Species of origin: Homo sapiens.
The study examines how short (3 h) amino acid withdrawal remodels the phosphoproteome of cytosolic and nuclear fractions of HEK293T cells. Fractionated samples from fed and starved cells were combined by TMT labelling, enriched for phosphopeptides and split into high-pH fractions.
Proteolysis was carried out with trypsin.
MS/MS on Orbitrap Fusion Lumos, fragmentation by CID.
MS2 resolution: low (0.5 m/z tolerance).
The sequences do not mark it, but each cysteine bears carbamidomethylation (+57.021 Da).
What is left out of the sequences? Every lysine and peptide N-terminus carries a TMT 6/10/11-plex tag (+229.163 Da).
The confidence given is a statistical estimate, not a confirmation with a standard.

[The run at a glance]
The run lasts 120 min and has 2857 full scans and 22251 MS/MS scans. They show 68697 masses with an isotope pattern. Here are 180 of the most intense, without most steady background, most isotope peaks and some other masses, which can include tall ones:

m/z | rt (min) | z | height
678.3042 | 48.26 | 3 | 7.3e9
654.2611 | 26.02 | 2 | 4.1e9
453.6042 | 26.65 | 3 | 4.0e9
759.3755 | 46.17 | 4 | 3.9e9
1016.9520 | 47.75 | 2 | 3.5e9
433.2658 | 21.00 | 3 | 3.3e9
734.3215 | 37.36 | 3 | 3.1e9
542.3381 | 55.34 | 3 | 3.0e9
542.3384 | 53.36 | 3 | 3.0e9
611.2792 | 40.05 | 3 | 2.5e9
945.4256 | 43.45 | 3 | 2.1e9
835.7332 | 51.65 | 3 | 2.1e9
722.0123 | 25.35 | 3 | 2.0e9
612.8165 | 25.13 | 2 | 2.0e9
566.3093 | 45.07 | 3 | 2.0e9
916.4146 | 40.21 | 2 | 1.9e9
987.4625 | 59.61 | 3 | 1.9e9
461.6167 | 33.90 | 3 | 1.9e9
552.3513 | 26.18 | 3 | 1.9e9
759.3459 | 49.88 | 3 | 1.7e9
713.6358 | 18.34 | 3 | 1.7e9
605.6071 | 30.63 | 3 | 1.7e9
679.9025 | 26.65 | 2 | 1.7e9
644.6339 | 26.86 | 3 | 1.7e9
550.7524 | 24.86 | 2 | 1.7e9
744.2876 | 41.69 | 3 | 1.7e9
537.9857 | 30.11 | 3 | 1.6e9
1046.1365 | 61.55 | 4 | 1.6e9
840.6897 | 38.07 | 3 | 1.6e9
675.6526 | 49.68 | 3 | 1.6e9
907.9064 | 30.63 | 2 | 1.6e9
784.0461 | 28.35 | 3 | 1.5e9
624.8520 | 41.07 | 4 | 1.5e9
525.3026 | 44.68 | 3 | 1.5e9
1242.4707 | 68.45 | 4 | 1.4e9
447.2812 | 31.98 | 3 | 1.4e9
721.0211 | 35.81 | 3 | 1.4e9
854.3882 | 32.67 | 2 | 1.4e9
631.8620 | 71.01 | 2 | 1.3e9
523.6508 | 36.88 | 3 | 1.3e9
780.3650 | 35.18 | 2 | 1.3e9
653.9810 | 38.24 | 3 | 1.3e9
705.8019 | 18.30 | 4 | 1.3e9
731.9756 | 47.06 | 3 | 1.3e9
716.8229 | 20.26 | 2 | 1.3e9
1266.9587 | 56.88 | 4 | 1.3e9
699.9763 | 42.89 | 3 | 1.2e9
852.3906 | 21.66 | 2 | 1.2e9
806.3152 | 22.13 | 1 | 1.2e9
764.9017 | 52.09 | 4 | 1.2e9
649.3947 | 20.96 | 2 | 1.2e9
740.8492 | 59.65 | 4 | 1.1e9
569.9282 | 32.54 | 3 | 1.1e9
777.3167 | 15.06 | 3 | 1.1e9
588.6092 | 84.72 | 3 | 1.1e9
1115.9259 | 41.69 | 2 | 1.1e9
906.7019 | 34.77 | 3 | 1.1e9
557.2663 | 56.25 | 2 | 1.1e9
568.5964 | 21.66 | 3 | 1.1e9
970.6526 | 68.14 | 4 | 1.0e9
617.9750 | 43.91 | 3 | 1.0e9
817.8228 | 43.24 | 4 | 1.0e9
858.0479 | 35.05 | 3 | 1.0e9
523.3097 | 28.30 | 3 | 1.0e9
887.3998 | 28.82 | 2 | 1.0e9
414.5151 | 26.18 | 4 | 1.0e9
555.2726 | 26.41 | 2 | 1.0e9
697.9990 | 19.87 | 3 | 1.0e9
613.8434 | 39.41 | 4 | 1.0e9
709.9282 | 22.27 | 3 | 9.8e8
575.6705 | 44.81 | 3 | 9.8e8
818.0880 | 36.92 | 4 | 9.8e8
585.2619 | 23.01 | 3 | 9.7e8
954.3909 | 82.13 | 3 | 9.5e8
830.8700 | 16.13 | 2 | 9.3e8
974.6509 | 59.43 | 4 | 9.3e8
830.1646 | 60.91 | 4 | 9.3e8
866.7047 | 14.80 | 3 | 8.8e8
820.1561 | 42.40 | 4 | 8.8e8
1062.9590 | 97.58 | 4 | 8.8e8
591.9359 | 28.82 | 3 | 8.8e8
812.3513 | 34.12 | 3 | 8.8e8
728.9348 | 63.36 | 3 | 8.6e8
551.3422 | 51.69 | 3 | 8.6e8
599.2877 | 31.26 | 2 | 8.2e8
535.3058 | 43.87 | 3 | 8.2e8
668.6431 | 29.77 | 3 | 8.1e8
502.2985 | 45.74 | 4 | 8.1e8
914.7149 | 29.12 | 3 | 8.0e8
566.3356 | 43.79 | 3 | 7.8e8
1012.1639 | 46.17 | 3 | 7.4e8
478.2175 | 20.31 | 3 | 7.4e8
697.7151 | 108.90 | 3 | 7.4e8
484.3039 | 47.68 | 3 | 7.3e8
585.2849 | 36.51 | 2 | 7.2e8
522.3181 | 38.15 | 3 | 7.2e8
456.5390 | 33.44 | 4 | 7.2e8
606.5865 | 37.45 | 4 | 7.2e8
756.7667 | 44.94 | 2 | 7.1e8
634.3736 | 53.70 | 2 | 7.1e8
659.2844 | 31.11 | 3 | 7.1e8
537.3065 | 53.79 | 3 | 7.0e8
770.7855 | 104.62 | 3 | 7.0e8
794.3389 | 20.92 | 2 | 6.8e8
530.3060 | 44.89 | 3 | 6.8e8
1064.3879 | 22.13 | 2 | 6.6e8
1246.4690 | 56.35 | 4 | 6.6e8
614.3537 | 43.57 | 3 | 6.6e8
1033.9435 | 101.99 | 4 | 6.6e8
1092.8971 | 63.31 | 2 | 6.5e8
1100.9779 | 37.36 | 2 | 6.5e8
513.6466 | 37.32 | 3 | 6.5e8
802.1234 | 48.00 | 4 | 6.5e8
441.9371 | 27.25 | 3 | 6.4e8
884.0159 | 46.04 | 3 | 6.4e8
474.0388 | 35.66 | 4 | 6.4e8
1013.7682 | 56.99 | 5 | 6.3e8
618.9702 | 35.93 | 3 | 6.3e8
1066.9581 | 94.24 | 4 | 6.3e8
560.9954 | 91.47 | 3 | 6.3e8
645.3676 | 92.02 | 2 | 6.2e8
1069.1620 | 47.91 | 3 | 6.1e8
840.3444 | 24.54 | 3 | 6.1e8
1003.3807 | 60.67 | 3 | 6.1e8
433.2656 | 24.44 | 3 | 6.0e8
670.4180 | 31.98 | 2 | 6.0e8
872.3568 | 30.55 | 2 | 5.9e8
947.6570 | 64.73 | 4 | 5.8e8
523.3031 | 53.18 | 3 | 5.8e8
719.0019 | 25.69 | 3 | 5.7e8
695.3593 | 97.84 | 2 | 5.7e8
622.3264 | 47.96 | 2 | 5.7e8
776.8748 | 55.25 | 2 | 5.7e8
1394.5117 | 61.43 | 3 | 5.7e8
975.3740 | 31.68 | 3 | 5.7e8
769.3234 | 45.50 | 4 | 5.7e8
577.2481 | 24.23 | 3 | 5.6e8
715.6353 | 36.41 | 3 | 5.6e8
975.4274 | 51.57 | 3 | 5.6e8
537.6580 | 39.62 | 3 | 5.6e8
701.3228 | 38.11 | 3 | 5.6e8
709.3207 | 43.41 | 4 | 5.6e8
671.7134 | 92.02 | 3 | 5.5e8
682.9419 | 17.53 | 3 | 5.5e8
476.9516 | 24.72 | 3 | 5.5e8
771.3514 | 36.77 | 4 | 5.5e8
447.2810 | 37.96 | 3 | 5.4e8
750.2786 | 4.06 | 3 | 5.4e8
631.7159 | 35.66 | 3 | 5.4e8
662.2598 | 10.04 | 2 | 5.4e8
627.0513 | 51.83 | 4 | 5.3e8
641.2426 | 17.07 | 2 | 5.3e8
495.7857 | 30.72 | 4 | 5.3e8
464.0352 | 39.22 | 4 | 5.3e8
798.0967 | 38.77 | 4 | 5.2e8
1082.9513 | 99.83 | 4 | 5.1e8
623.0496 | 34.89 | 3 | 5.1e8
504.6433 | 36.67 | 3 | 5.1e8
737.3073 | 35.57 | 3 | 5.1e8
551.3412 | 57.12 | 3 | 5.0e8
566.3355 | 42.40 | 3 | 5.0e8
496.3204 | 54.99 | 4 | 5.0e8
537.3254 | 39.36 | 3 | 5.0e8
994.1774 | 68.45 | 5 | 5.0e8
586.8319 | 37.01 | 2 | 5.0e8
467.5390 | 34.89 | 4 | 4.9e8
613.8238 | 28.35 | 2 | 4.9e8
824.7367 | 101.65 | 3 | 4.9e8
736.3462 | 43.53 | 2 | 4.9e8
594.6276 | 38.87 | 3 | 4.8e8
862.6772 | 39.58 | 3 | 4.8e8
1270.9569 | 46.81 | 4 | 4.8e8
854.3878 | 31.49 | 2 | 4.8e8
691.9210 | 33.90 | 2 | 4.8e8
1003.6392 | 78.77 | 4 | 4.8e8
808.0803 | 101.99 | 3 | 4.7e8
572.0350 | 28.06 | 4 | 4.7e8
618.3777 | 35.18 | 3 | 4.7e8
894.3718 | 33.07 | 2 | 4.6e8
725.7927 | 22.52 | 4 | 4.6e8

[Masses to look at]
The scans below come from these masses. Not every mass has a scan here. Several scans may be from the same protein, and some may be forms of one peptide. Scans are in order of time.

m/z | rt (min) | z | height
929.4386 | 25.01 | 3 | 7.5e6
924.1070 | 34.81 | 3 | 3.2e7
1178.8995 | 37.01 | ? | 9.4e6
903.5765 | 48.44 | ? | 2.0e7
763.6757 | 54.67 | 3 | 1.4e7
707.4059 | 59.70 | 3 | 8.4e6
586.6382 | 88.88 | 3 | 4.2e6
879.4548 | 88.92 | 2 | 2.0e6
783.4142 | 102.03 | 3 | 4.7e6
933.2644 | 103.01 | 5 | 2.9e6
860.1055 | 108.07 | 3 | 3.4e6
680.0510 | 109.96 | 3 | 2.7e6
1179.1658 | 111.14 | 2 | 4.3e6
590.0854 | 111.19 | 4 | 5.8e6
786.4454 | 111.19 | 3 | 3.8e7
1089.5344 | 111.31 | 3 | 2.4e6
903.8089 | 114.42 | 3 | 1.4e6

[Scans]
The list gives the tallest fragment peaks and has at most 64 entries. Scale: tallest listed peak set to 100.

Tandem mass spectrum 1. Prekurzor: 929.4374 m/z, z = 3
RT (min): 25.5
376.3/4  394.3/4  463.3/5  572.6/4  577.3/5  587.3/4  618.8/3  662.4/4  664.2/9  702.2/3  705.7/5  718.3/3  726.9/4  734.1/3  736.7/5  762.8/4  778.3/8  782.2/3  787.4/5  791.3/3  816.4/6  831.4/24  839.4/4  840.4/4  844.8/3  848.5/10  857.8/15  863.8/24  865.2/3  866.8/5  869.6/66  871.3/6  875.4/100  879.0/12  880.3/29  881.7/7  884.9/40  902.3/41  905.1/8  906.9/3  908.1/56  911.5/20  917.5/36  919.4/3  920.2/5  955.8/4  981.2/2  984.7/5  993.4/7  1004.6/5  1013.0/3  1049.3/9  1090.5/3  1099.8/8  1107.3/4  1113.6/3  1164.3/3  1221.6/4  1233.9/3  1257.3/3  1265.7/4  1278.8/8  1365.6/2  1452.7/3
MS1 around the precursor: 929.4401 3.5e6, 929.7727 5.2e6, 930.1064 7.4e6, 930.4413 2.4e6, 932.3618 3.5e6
Peak labels: 376.3: y1, 463.3: y2, 577.3: y3, 664.2: y4, 778.3: y5, 993.4: y7, 1107.3: y8, 1221.6: y10, 1365.6: y12, 1452.7: y13, 726.9: y13(2+), 587.3: b1, 718.3: b2, 840.4: b13(2+), 1090.5: y8-NH3, 787.4: b3-H3PO4, 394.3: b3-H3PO4(2+), 618.8: b8-H3PO4(2+), 662.4: b9-H3PO4(2+), 705.7: b10-H3PO4(2+), 734.1: b11-H3PO4(2+), 762.8: b12-H3PO4(2+), 831.4: b13-H2O(2+), 848.5: b14-H3PO4(2+), 955.8: b16-H3PO4(2+), 1013.0: b17-H3PO4(2+), 1113.6: b19-H3PO4(2+)
Candidate peptides:
- KMS(+79.97)GGSTM(+15.99)SSGGGNTNNSNSK [45%]
- KMSGGS(+79.97)TM(+15.99)SSGGGNTNNSNSK [35%]
- KMSGGST(+79.97)M(+15.99)SSGGGNTNNSNSK [15%]
The fragments leave the site open.
Protein: LIM domain-binding protein 1 (LDB1, Q86U70)

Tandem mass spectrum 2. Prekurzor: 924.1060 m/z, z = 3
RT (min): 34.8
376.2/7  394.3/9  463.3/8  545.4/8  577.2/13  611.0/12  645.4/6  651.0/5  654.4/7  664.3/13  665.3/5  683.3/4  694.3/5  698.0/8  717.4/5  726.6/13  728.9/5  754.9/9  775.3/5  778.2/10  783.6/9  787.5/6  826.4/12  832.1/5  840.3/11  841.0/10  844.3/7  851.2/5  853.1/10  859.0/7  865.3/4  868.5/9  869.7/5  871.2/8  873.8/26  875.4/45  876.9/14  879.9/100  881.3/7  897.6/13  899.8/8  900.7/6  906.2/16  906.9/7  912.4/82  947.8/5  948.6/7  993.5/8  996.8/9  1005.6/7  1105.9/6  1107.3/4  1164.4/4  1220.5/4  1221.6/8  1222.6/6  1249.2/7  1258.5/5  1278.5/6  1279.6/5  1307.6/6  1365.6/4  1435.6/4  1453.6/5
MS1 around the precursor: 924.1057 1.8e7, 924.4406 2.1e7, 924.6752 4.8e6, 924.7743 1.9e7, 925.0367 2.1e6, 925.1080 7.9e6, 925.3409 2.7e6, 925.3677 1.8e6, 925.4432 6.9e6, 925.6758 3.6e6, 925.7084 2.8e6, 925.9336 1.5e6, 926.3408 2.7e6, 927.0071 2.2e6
Peak labels: 376.2: y1, 463.3: y2, 577.2: y3, 664.3: y4, 778.2: y5, 993.5: y7, 1164.4: y9, 1221.6: y10, 1278.5: y11, 1365.6: y12, 683.3: y12(2+), 775.3: b11(2+), 996.8: b16(2+), 875.4: y6-NH3, 1435.6: y13-NH3, 787.5: b3-H3PO4, 868.5: b3-NH3, 394.3: b3-H3PO4(2+), 545.4: b7-H3PO4(2+), 1220.5: b8-H3PO4, 1307.6: b9-H3PO4, 654.4: b9-H3PO4(2+), 698.0: b10-H3PO4(2+), 754.9: b12-H3PO4(2+), 840.3: b14-H3PO4(2+), 947.8: b16-H3PO4(2+), 611.0: b8-H3PO4(2+) or y10(2+), 726.6: b11-H3PO4(2+) or y13(2+), 783.6: b13-H3PO4(2+) or y14-H2O(2+), 906.2: y17-H2O(2+) or y17-NH3(2+), 665.3: y4 iso1, 1222.6: y10 iso1, 1279.6: y11 iso1
Candidate peptides:
- KMS(+79.97)GGSTMSSGGGNTNNSNSK [50%]
- KMSGGS(+79.97)TMSSGGGNTNNSNSK [30%]
- KMSGGST(+79.97)MSSGGGNTNNSNSK [15%]
- KMSGGSTMS(+79.97)SGGGNTNNSNSK [5%]
The fragments leave the site open.
Protein: LIM domain-binding protein 1 (LDB1, Q86U70)

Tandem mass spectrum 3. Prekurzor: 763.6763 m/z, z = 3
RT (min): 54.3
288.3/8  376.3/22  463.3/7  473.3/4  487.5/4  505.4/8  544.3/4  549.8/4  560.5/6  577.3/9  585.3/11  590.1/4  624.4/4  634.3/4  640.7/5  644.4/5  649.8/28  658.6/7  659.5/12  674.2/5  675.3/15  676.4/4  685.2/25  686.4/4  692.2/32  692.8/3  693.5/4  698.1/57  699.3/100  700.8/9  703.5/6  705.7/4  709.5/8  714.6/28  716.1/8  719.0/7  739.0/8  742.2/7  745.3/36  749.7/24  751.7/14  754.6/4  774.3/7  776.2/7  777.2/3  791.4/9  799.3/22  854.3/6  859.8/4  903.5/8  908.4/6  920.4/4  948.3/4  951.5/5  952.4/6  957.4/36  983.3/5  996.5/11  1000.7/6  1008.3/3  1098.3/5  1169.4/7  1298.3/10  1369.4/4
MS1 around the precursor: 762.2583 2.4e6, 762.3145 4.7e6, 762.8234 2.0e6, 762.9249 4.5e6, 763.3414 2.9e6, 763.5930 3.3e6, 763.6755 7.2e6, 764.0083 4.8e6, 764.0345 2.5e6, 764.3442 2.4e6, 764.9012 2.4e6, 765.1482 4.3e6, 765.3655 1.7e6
Peak labels: 376.3: y1, 463.3: y2, 577.3: y3, 692.2: y4, 791.4: y5, 920.4: y6, 854.3: b5, 983.3: b6, 1098.3: b7, 1169.4: b8, 585.3: b8(2+), 1298.3: b9, 649.8: b9(2+), 1369.4: b10, 685.2: b10(2+), 749.7: b11(2+), 799.3: b12(2+), 957.4: b15(2+), 674.2: y4-H2O, 675.3: y4-NH3, 903.5: y6-NH3, 640.7: b9-H2O(2+), 700.8: b11-H3PO4(2+), 908.4: b15-H3PO4(2+)
Candidate peptides:
- EQS(+79.97)AEEDAEAEVDNSK [99%]
Protein: Histone-lysine N-methyltransferase 2C (KMT2C, Q8NEZ4)

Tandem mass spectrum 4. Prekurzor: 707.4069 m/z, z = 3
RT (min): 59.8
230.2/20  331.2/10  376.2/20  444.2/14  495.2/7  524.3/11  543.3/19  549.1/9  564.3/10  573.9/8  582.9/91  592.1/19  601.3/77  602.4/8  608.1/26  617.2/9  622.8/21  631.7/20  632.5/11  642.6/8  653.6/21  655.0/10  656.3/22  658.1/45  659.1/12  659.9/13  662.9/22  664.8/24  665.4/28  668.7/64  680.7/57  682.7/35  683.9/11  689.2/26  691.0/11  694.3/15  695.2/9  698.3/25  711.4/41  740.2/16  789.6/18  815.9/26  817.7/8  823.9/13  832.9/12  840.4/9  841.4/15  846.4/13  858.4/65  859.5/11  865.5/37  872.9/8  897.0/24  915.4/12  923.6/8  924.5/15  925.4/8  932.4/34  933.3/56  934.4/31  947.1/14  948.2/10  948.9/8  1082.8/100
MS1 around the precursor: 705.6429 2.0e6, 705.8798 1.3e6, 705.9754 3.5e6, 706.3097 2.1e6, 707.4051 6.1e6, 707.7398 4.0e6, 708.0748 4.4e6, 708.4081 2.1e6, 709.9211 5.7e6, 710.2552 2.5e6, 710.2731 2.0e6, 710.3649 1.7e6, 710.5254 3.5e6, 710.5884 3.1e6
Peak labels: 376.2: y1, 601.3: y3, 631.7: y6(2+), 689.2: y7(2+), 789.6: y9(2+), 331.2: b1, 444.2: b2, 543.3: b3, 656.3: b4, 858.4: b6, 872.9: b11(2+), 711.4: b9-H3PO4(2+), 823.9: b11-H3PO4(2+), 602.4: y3 iso1, 859.5: b6 iso1
Candidate peptides:
- TLVLSDKHS(+79.97)PQK [99%]
Protein: Histone-lysine N-methyltransferase 2C (KMT2C, Q8NEZ4)

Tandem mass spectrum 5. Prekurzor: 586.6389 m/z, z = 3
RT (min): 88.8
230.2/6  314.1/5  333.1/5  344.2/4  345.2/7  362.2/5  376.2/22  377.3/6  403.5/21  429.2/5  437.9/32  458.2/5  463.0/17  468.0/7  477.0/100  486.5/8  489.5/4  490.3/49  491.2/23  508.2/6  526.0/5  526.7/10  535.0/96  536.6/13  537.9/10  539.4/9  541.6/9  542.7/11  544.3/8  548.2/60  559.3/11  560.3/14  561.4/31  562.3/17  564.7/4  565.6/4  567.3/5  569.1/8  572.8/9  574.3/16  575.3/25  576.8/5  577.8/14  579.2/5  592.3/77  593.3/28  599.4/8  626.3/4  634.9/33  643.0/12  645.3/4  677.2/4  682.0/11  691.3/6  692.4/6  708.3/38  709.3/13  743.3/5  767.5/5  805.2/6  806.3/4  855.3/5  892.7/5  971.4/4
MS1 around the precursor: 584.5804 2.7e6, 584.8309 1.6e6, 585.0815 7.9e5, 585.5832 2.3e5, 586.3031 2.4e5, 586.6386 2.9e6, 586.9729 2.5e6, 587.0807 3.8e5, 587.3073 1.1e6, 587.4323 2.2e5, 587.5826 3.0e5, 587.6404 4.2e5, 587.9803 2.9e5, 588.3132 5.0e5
Peak labels: 376.2: y1, 490.3: y2, 561.4: y3, 403.5: y5(2+), 344.2: b1, 592.3: b3, 599.4: b8(2+), 634.9: b9(2+), 544.3: y3-NH3, 437.9: y6-H3PO4(2+), 574.3: b3-H2O, 643.0: b10-H3PO4(2+), 477.0: b6(2+) or b7-H3PO4(2+), 486.5: y7-H3PO4(2+) or y6(2+), 526.7: y7-NH3(2+) or y7-H2O(2+), 535.0: y7(2+) or y8-H3PO4(2+), 708.3: y4 or y10(2+), 377.3: y1 iso1, 593.3: b3 iso1
Candidate peptides:
- NFTPPS(+79.97)PFANK [99%]
Protein: Ubinuclein-1 (UBN1, Q9NPG3)

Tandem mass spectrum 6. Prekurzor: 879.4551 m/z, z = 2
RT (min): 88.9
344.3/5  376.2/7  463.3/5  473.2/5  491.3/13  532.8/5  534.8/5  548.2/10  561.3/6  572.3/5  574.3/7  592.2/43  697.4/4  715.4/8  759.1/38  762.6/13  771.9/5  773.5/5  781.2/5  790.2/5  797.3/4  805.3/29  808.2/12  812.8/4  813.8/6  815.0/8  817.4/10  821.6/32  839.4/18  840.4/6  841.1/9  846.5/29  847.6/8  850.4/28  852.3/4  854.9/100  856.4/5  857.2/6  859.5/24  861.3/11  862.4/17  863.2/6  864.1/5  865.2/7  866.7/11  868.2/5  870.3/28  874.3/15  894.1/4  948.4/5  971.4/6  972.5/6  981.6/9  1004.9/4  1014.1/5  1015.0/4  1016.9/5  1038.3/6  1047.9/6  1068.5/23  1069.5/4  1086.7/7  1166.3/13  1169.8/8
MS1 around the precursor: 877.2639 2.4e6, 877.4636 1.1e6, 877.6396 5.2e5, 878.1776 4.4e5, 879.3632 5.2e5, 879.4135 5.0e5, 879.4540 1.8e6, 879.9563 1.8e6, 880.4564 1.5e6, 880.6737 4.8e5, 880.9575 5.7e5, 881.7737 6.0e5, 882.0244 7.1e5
The same neutral mass as scan 5, at another charge and at about the same time. Recurring here: that scan's b1, b3, y1 and y3.
Peak labels: 376.2: y1, 561.3: y3, 805.3: y5, 1166.3: y8, 344.3: b1, 491.3: b2, 592.2: b3, 874.3: y6-H3PO4, 971.4: y7-H3PO4, 1068.5: y8-H3PO4, 574.3: b3-H2O, 463.3: a2, 870.3: parent-H2O(2+)
Candidate peptides:
- NFTPPS(+79.97)PFANK [98%]
Protein: Ubinuclein-1 (UBN1, Q9NPG3)

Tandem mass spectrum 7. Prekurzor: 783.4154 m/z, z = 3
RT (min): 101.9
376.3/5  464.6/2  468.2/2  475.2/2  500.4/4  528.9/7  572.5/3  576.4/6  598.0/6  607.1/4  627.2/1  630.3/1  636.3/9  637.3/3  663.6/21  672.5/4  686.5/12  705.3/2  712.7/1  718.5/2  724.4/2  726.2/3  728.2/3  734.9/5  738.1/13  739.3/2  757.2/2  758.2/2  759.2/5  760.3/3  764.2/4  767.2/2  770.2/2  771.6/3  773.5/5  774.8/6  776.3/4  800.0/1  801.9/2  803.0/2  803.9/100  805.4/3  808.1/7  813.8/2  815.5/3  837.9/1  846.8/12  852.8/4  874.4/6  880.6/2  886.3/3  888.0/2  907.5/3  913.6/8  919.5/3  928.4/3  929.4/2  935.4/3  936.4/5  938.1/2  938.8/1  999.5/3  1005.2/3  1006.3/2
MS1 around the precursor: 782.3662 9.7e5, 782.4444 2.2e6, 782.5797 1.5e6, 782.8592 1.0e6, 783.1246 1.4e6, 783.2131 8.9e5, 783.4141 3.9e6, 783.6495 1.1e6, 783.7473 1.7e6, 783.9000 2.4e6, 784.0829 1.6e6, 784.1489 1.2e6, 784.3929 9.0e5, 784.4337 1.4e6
Peak labels: 376.3: y1, 636.3: y3, 874.4: y5, 815.5: b7, 999.5: b9, 738.1: b14(2+), 907.5: y6-H3PO4, 663.6: b13-H2O(2+), 637.3: y3 iso1
Candidate peptides:
- GASGTVLLAGSSLMAS(+79.97)PYK [90%]
Protein: Ubinuclein-1 (UBN1, Q9NPG3)

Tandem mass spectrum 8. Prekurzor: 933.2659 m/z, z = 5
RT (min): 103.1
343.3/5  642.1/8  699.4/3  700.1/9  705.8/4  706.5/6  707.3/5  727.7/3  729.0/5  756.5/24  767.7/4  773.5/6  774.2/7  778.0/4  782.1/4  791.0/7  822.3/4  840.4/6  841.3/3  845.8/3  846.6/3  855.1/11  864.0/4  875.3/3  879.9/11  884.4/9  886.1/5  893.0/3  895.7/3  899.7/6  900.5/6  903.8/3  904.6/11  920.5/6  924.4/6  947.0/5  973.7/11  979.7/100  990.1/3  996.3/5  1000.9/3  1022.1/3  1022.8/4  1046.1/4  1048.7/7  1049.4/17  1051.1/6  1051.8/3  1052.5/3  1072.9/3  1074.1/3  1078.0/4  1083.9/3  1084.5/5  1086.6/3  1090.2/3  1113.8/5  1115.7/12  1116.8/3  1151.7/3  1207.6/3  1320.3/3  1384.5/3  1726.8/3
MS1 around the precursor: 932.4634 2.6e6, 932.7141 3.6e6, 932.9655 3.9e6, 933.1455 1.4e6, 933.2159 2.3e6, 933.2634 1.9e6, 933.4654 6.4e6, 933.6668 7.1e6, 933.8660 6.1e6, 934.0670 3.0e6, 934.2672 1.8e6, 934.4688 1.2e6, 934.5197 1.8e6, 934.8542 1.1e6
Peak labels: 822.3: y5, 1049.4: y17(2+), 979.7: y25(3+), 343.3: b1, 756.5: b12(2+), 973.7: y25-H2O(3+), 855.1: b14-H2O(2+), 879.9: y22-H2O(3+) or y14-H3PO4(2+)
Candidate peptides:
- IPIQDSLSQAQTSQPPSPQVFSPGSSNSRPPS(+79.97)PMDPYAK [60%]
- IPIQDSLSQAQTSQPPS(+79.97)PQVFSPGSSNSRPPSPMDPYAK [15%]
- IPIQDSLSQAQTSQPPSPQVFS(+79.97)PGSSNSRPPSPMDPYAK [5%]
- IPIQDSLSQAQTSQPPSPQVFSPGSSNS(+79.97)RPPSPMDPYAK [5%]
The fragments leave the site open.
Protein: Histone-lysine N-methyltransferase 2C (KMT2C, Q8NEZ4)

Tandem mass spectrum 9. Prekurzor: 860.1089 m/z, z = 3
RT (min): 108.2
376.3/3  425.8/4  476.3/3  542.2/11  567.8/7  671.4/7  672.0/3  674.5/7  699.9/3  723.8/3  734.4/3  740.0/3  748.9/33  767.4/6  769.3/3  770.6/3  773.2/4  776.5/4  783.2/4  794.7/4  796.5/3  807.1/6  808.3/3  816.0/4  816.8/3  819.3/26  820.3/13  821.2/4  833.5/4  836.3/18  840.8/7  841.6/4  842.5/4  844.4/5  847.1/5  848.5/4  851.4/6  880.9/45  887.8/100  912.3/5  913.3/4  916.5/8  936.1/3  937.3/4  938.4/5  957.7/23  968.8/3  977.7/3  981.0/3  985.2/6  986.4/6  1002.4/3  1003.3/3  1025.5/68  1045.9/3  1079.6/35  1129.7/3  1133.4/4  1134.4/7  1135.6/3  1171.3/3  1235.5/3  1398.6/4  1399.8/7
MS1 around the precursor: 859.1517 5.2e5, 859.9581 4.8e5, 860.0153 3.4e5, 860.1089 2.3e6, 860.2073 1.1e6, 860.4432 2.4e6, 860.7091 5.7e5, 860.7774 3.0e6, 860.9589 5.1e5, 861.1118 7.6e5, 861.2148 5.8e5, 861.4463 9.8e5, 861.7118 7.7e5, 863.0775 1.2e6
Peak labels: 767.4: y7, 699.9: y14(2+), 748.9: y15(2+), 880.9: y17(2+), 819.3: b6, 916.5: b7, 1079.6: b20(2+), 674.5: b12-H3PO4(2+), 542.2: b8(2+) or b9-H3PO4(2+), 820.3: b6 iso1
Candidate peptides:
- GAVYQAPS(+79.97)PPPAPVGLGSMAVFR [90%]
Protein: Isoform 2 of Bifunctional coenzyme A synthase (COASY, Q13057-2)

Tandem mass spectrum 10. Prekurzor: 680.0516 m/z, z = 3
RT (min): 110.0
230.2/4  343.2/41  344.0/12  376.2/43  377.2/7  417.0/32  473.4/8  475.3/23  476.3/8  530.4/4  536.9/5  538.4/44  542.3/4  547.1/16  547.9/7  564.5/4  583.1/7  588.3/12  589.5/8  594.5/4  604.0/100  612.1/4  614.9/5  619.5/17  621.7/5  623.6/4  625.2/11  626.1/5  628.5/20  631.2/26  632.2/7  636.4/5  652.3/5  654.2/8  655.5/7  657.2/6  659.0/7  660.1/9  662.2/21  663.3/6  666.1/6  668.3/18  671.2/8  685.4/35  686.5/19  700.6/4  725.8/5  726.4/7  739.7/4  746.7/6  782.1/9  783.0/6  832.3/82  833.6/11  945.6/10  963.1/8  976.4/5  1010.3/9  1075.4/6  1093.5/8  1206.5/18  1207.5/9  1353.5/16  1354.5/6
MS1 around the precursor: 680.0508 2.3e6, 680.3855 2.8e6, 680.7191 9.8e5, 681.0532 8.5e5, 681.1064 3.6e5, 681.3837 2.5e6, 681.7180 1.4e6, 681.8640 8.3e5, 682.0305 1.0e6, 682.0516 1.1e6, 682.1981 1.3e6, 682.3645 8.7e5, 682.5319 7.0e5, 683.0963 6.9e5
Peak labels: 376.2: y1, 475.3: y2, 588.3: y3, 685.4: y4, 343.2: y4(2+), 417.0: y5(2+), 945.6: y6, 473.4: y6(2+), 542.3: b3, 1093.5: b8, 547.1: b8(2+), 1206.5: b9, 604.0: b9(2+), 1353.5: b10, 725.8: b11(2+), 625.2: b4-H3PO4, 976.4: b7-H2O, 1075.4: b8-H2O, 538.4: b8-H2O(2+), 628.5: b10-H3PO4(2+), 668.3: y4-NH3 or b10-H2O(2+), 832.3: y5 or b13(2+), 377.2: y1 iso1, 476.3: y2 iso1, 626.1: b4-H3PO4 iso1, 686.5: y4 iso1, 1207.5: b9 iso1, 1354.5: b10 iso1
Candidate peptides:
- NPTT(+79.97)PSSVIFPLVK [50%]
- NPTTPS(+79.97)SVIFPLVK [35%]
- NPTTPSS(+79.97)VIFPLVK [10%]
The fragments leave the site open.
Protein: Mis18-binding protein 1 (MIS18BP1, Q6P0N0)

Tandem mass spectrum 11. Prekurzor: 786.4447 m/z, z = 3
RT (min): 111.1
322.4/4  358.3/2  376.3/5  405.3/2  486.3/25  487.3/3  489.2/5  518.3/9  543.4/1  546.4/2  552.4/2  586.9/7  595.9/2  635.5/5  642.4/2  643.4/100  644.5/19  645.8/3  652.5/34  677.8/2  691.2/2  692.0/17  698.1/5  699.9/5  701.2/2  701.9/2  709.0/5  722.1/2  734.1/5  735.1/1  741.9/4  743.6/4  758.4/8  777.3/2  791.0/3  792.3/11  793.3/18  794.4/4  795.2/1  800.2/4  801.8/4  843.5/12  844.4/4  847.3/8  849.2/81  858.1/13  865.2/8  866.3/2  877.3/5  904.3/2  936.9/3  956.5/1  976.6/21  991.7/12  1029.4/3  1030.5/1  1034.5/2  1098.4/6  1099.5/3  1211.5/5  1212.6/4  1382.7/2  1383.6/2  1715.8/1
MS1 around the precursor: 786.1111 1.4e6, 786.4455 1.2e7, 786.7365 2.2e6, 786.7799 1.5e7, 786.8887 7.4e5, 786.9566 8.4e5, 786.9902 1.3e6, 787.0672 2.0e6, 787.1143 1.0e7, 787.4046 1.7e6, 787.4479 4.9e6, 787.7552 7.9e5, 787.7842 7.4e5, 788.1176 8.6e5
Peak labels: 376.3: y1, 489.2: y2, 546.4: y3, 643.4: y4, 322.4: y4(2+), 843.5: y6, 936.9: y16(2+), 486.3: b2, 793.3: b5, 518.3: b8(2+), 701.2: b11(2+), 858.1: b14(2+), 734.1: y13-H3PO4(2+), 595.9: b10-H3PO4(2+), 652.5: b11-H3PO4(2+), 709.0: b12-H3PO4(2+), 792.3: b13-H2O(2+), 849.2: b14-H2O(2+), 991.7: b17(2+) or y17-H2O(2+), 487.3: b2 iso1, 644.5: y4 iso1, 794.4: b5 iso1, 844.4: y6 iso1
Candidate peptides:
- QQPPLGPSS(+79.97)SLLSLPGLK [75%]
- QQPPLGPSSS(+79.97)LLSLPGLK [10%]
- QQPPLGPS(+79.97)SSLLSLPGLK [10%]
The fragments leave the site open.
Protein: TBC1 domain family member 10B (TBC1D10B, Q4KMP7)

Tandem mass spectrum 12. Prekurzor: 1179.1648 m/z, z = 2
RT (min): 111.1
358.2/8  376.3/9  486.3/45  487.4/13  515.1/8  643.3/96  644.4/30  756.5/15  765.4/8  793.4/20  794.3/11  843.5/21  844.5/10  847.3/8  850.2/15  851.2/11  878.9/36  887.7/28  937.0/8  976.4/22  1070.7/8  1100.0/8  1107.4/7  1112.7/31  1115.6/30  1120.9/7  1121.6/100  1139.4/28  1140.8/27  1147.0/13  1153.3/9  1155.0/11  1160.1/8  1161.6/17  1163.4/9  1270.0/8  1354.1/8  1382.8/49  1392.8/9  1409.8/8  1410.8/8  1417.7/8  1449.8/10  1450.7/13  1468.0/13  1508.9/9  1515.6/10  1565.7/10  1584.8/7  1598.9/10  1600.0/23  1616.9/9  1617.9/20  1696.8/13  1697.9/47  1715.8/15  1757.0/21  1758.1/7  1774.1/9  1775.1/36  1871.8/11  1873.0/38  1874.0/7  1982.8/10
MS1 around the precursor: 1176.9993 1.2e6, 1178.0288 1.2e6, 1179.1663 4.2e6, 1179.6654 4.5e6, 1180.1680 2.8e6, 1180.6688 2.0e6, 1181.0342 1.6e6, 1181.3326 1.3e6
Peak labels: 376.3: y1, 643.3: y4, 756.5: y5, 843.5: y6, 1410.8: y11, 1775.1: y15, 937.0: y16(2+), 486.3: b2, 793.4: b5, 1121.6: b9, 1392.8: y11-H2O, 1409.8: y12-H3PO4, 1757.0: y15-H2O, 878.9: y15-H2O(2+), 1774.1: y16-H3PO4, 1584.8: b13-NH3, 1616.9: b14-H3PO4, 1696.8: b14-H2O, 1697.9: b14-NH3, 765.4: a5, 887.7: y16-H3PO4(2+) or y15(2+), 487.4: b2 iso1, 644.4: y4 iso1, 794.3: b5 iso1, 844.5: y6 iso1, 1758.1: y15-H2O iso1
Candidate peptides:
- QQPPLGPSSS(+79.97)LLSLPGLK [65%]
- QQPPLGPSS(+79.97)SLLSLPGLK [15%]
- QQPPLGPS(+79.97)SSLLSLPGLK [10%]
- QQPPLGPSSSLLS(+79.97)LPGLK [5%]
The fragments leave the site open.
Protein: TBC1 domain family member 10B (TBC1D10B, Q4KMP7)

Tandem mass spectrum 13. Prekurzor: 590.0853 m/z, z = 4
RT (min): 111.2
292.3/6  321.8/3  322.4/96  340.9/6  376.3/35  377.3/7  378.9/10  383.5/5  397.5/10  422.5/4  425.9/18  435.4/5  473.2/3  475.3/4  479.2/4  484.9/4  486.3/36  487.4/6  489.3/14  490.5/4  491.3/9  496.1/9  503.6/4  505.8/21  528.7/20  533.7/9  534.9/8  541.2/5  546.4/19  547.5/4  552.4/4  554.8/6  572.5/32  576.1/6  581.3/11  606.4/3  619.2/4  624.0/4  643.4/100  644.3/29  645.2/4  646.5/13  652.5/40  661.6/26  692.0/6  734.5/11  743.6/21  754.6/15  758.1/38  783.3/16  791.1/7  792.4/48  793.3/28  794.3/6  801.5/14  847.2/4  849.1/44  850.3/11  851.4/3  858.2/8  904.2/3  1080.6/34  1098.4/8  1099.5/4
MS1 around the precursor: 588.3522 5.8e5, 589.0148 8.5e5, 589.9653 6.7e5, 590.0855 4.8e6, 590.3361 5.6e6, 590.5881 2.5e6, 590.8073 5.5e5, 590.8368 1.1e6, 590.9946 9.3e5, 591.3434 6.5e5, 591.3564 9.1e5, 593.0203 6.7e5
Peak labels: 376.3: y1, 489.3: y2, 546.4: y3, 643.4: y4, 322.4: y4(2+), 378.9: y5(2+), 754.6: y12(2+), 783.3: y13(2+), 486.3: b2, 425.9: b6(2+), 758.1: b12(2+), 801.5: b13(2+), 552.4: b9-H3PO4(2+), 652.5: b11-H3PO4(2+), 792.4: b13-H2O(2+), 849.1: b14-H2O(2+), 377.3: y1 iso1, 487.4: b2 iso1, 490.5: y2 iso1, 547.5: y3 iso1, 644.3: y4 iso1
Candidate peptides:
- QQPPLGPSS(+79.97)SLLSLPGLK [45%]
- QQPPLGPS(+79.97)SSLLSLPGLK [35%]
- QQPPLGPSSS(+79.97)LLSLPGLK [15%]
The fragments leave the site open.
Protein: TBC1 domain family member 10B (TBC1D10B, Q4KMP7)

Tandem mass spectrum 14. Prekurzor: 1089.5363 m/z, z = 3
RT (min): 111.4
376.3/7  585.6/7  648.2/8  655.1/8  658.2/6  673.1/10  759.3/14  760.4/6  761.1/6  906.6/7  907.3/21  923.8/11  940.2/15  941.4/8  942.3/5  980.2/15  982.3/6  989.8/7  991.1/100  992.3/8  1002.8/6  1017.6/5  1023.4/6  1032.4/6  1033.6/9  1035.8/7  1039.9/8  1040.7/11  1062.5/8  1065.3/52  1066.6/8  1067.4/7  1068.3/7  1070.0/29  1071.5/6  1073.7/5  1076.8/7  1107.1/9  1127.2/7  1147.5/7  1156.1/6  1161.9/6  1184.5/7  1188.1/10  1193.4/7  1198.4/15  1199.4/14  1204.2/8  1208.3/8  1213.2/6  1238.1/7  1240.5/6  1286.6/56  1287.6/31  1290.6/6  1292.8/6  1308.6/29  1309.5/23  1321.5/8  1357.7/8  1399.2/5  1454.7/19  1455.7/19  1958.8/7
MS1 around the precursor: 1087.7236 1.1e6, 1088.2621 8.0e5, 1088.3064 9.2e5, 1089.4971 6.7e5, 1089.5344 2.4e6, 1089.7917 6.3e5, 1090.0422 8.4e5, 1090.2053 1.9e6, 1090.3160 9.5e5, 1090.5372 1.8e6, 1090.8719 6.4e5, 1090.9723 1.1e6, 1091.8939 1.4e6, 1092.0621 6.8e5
Peak labels: 940.2: y8, 1308.6: y12, 907.3: y16(2+), 991.1: y18(2+), 1040.7: y19(2+), 658.2: b4, 759.3: b5, 1286.6: b10, 1454.7: b12, 923.8: b15(2+), 980.2: b16(2+), 1193.4: y11-H2O, 1290.6: y12-H2O, 760.4: b5 iso1, 1287.6: b10 iso1, 1309.5: y12 iso1, 1455.7: b12 iso1
Candidate peptides:
- NQGETPTTEVPAPFFLPASLSANNT(+79.97)PTR [50%]
- NQGETPTTEVPAPFFLPASLS(+79.97)ANNTPTR [15%]
- NQGETPTTEVPAPFFLPASLSANNTPT(+79.97)R [10%]
- NQGETPTTEVPAPFFLPAS(+79.97)LSANNTPTR [10%]
The fragments leave the site open.
Protein: Cell division cycle protein 23 homolog (CDC23, Q9UJX2)

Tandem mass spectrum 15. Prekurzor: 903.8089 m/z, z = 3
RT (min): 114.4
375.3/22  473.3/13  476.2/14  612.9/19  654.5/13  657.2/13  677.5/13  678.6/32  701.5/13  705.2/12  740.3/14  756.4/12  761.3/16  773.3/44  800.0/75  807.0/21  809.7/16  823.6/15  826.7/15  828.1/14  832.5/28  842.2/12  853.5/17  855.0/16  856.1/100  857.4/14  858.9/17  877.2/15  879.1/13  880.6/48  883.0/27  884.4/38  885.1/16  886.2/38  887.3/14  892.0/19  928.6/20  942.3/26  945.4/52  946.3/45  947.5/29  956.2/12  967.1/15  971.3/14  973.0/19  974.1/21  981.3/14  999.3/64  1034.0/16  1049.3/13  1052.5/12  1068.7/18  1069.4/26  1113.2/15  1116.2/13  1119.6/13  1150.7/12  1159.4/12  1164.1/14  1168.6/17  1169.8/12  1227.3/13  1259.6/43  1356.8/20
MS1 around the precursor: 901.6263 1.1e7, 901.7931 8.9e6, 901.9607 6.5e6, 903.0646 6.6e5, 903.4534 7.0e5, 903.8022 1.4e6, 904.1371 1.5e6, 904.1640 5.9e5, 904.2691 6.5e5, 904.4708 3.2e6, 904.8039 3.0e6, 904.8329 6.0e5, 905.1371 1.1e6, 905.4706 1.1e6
Peak labels: 375.3: y3, 476.2: y4, 756.4: y6, 942.3: y8, 999.3: y9, 883.0: y16(2+), 1069.4: y19(2+), 701.5: b4, 832.5: b5, 945.4: b6, 678.6: b10(2+), 856.1: b13(2+), 884.4: b14(2+), 773.3: y7-H3PO4, 981.3: y9-H2O, 956.2: y18-H3PO4(2+), 1068.7: b18-H3PO4(2+)
Candidate peptides:
- QLTEMLPSILNQLGADS(+79.97)LTSLR [85%]
- QLTEMLPSILNQLGADSLT(+79.97)SLR [5%]
- QLTEMLPSILNQLGADSLTS(+79.97)LR [5%]
The fragments leave the site open.
Protein: Transcription factor BTF3 (BTF3, P20290)

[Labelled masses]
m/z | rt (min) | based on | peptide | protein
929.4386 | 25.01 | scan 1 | KMS(+79.97)GGSTM(+15.99)SSGGGNTNNSNSK (site uncertain) | LDB1
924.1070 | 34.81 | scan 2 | KMS(+79.97)GGSTMSSGGGNTNNSNSK (site uncertain) | LDB1
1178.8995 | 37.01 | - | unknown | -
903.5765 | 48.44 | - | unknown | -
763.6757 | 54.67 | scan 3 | EQS(+79.97)AEEDAEAEVDNSK | KMT2C
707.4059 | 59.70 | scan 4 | TLVLSDKHS(+79.97)PQK | KMT2C
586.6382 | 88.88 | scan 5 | NFTPPS(+79.97)PFANK | UBN1
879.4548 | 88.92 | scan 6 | NFTPPS(+79.97)PFANK | UBN1
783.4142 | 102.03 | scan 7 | GASGTVLLAGSSLMAS(+79.97)PYK | UBN1
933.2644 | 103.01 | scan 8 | IPIQDSLSQAQTSQPPSPQVFSPGSSNSRPPS(+79.97)PMDPYAK (site uncertain) | KMT2C
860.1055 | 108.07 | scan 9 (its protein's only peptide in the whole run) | GAVYQAPS(+79.97)PPPAPVGLGSMAVFR | COASY (rests on one peptide)
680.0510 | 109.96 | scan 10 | NPTT(+79.97)PSSVIFPLVK (site uncertain) | MIS18BP1
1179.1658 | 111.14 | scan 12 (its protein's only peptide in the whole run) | QQPPLGPSSS(+79.97)LLSLPGLK (site uncertain) | TBC1D10B (rests on one peptide)
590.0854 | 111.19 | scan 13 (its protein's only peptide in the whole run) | QQPPLGPSS(+79.97)SLLSLPGLK (site uncertain) | TBC1D10B (rests on one peptide)
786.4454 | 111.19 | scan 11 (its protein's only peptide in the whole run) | QQPPLGPSS(+79.97)SLLSLPGLK (site uncertain) | TBC1D10B (rests on one peptide)
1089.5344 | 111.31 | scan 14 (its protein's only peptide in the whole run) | NQGETPTTEVPAPFFLPASLSANNT(+79.97)PTR (site uncertain) | CDC23 (rests on one peptide)
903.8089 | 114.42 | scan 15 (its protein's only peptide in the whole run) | QLTEMLPSILNQLGADS(+79.97)LTSLR (site uncertain) | BTF3 (rests on one peptide)

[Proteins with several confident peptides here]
- Scans 3, 4 and 8: 3 peptides of Histone-lysine N-methyltransferase 2C (KMT2C, Q8NEZ4). These scans cover residues 87-102, 1862-1900 and 2803-2814 of its 4911 residues.
- Scans 5, 6 and 7: 2 peptides of Ubinuclein-1 (UBN1, Q9NPG3). These scans cover residues 816-826 and 1010-1028 of its 1134 residues.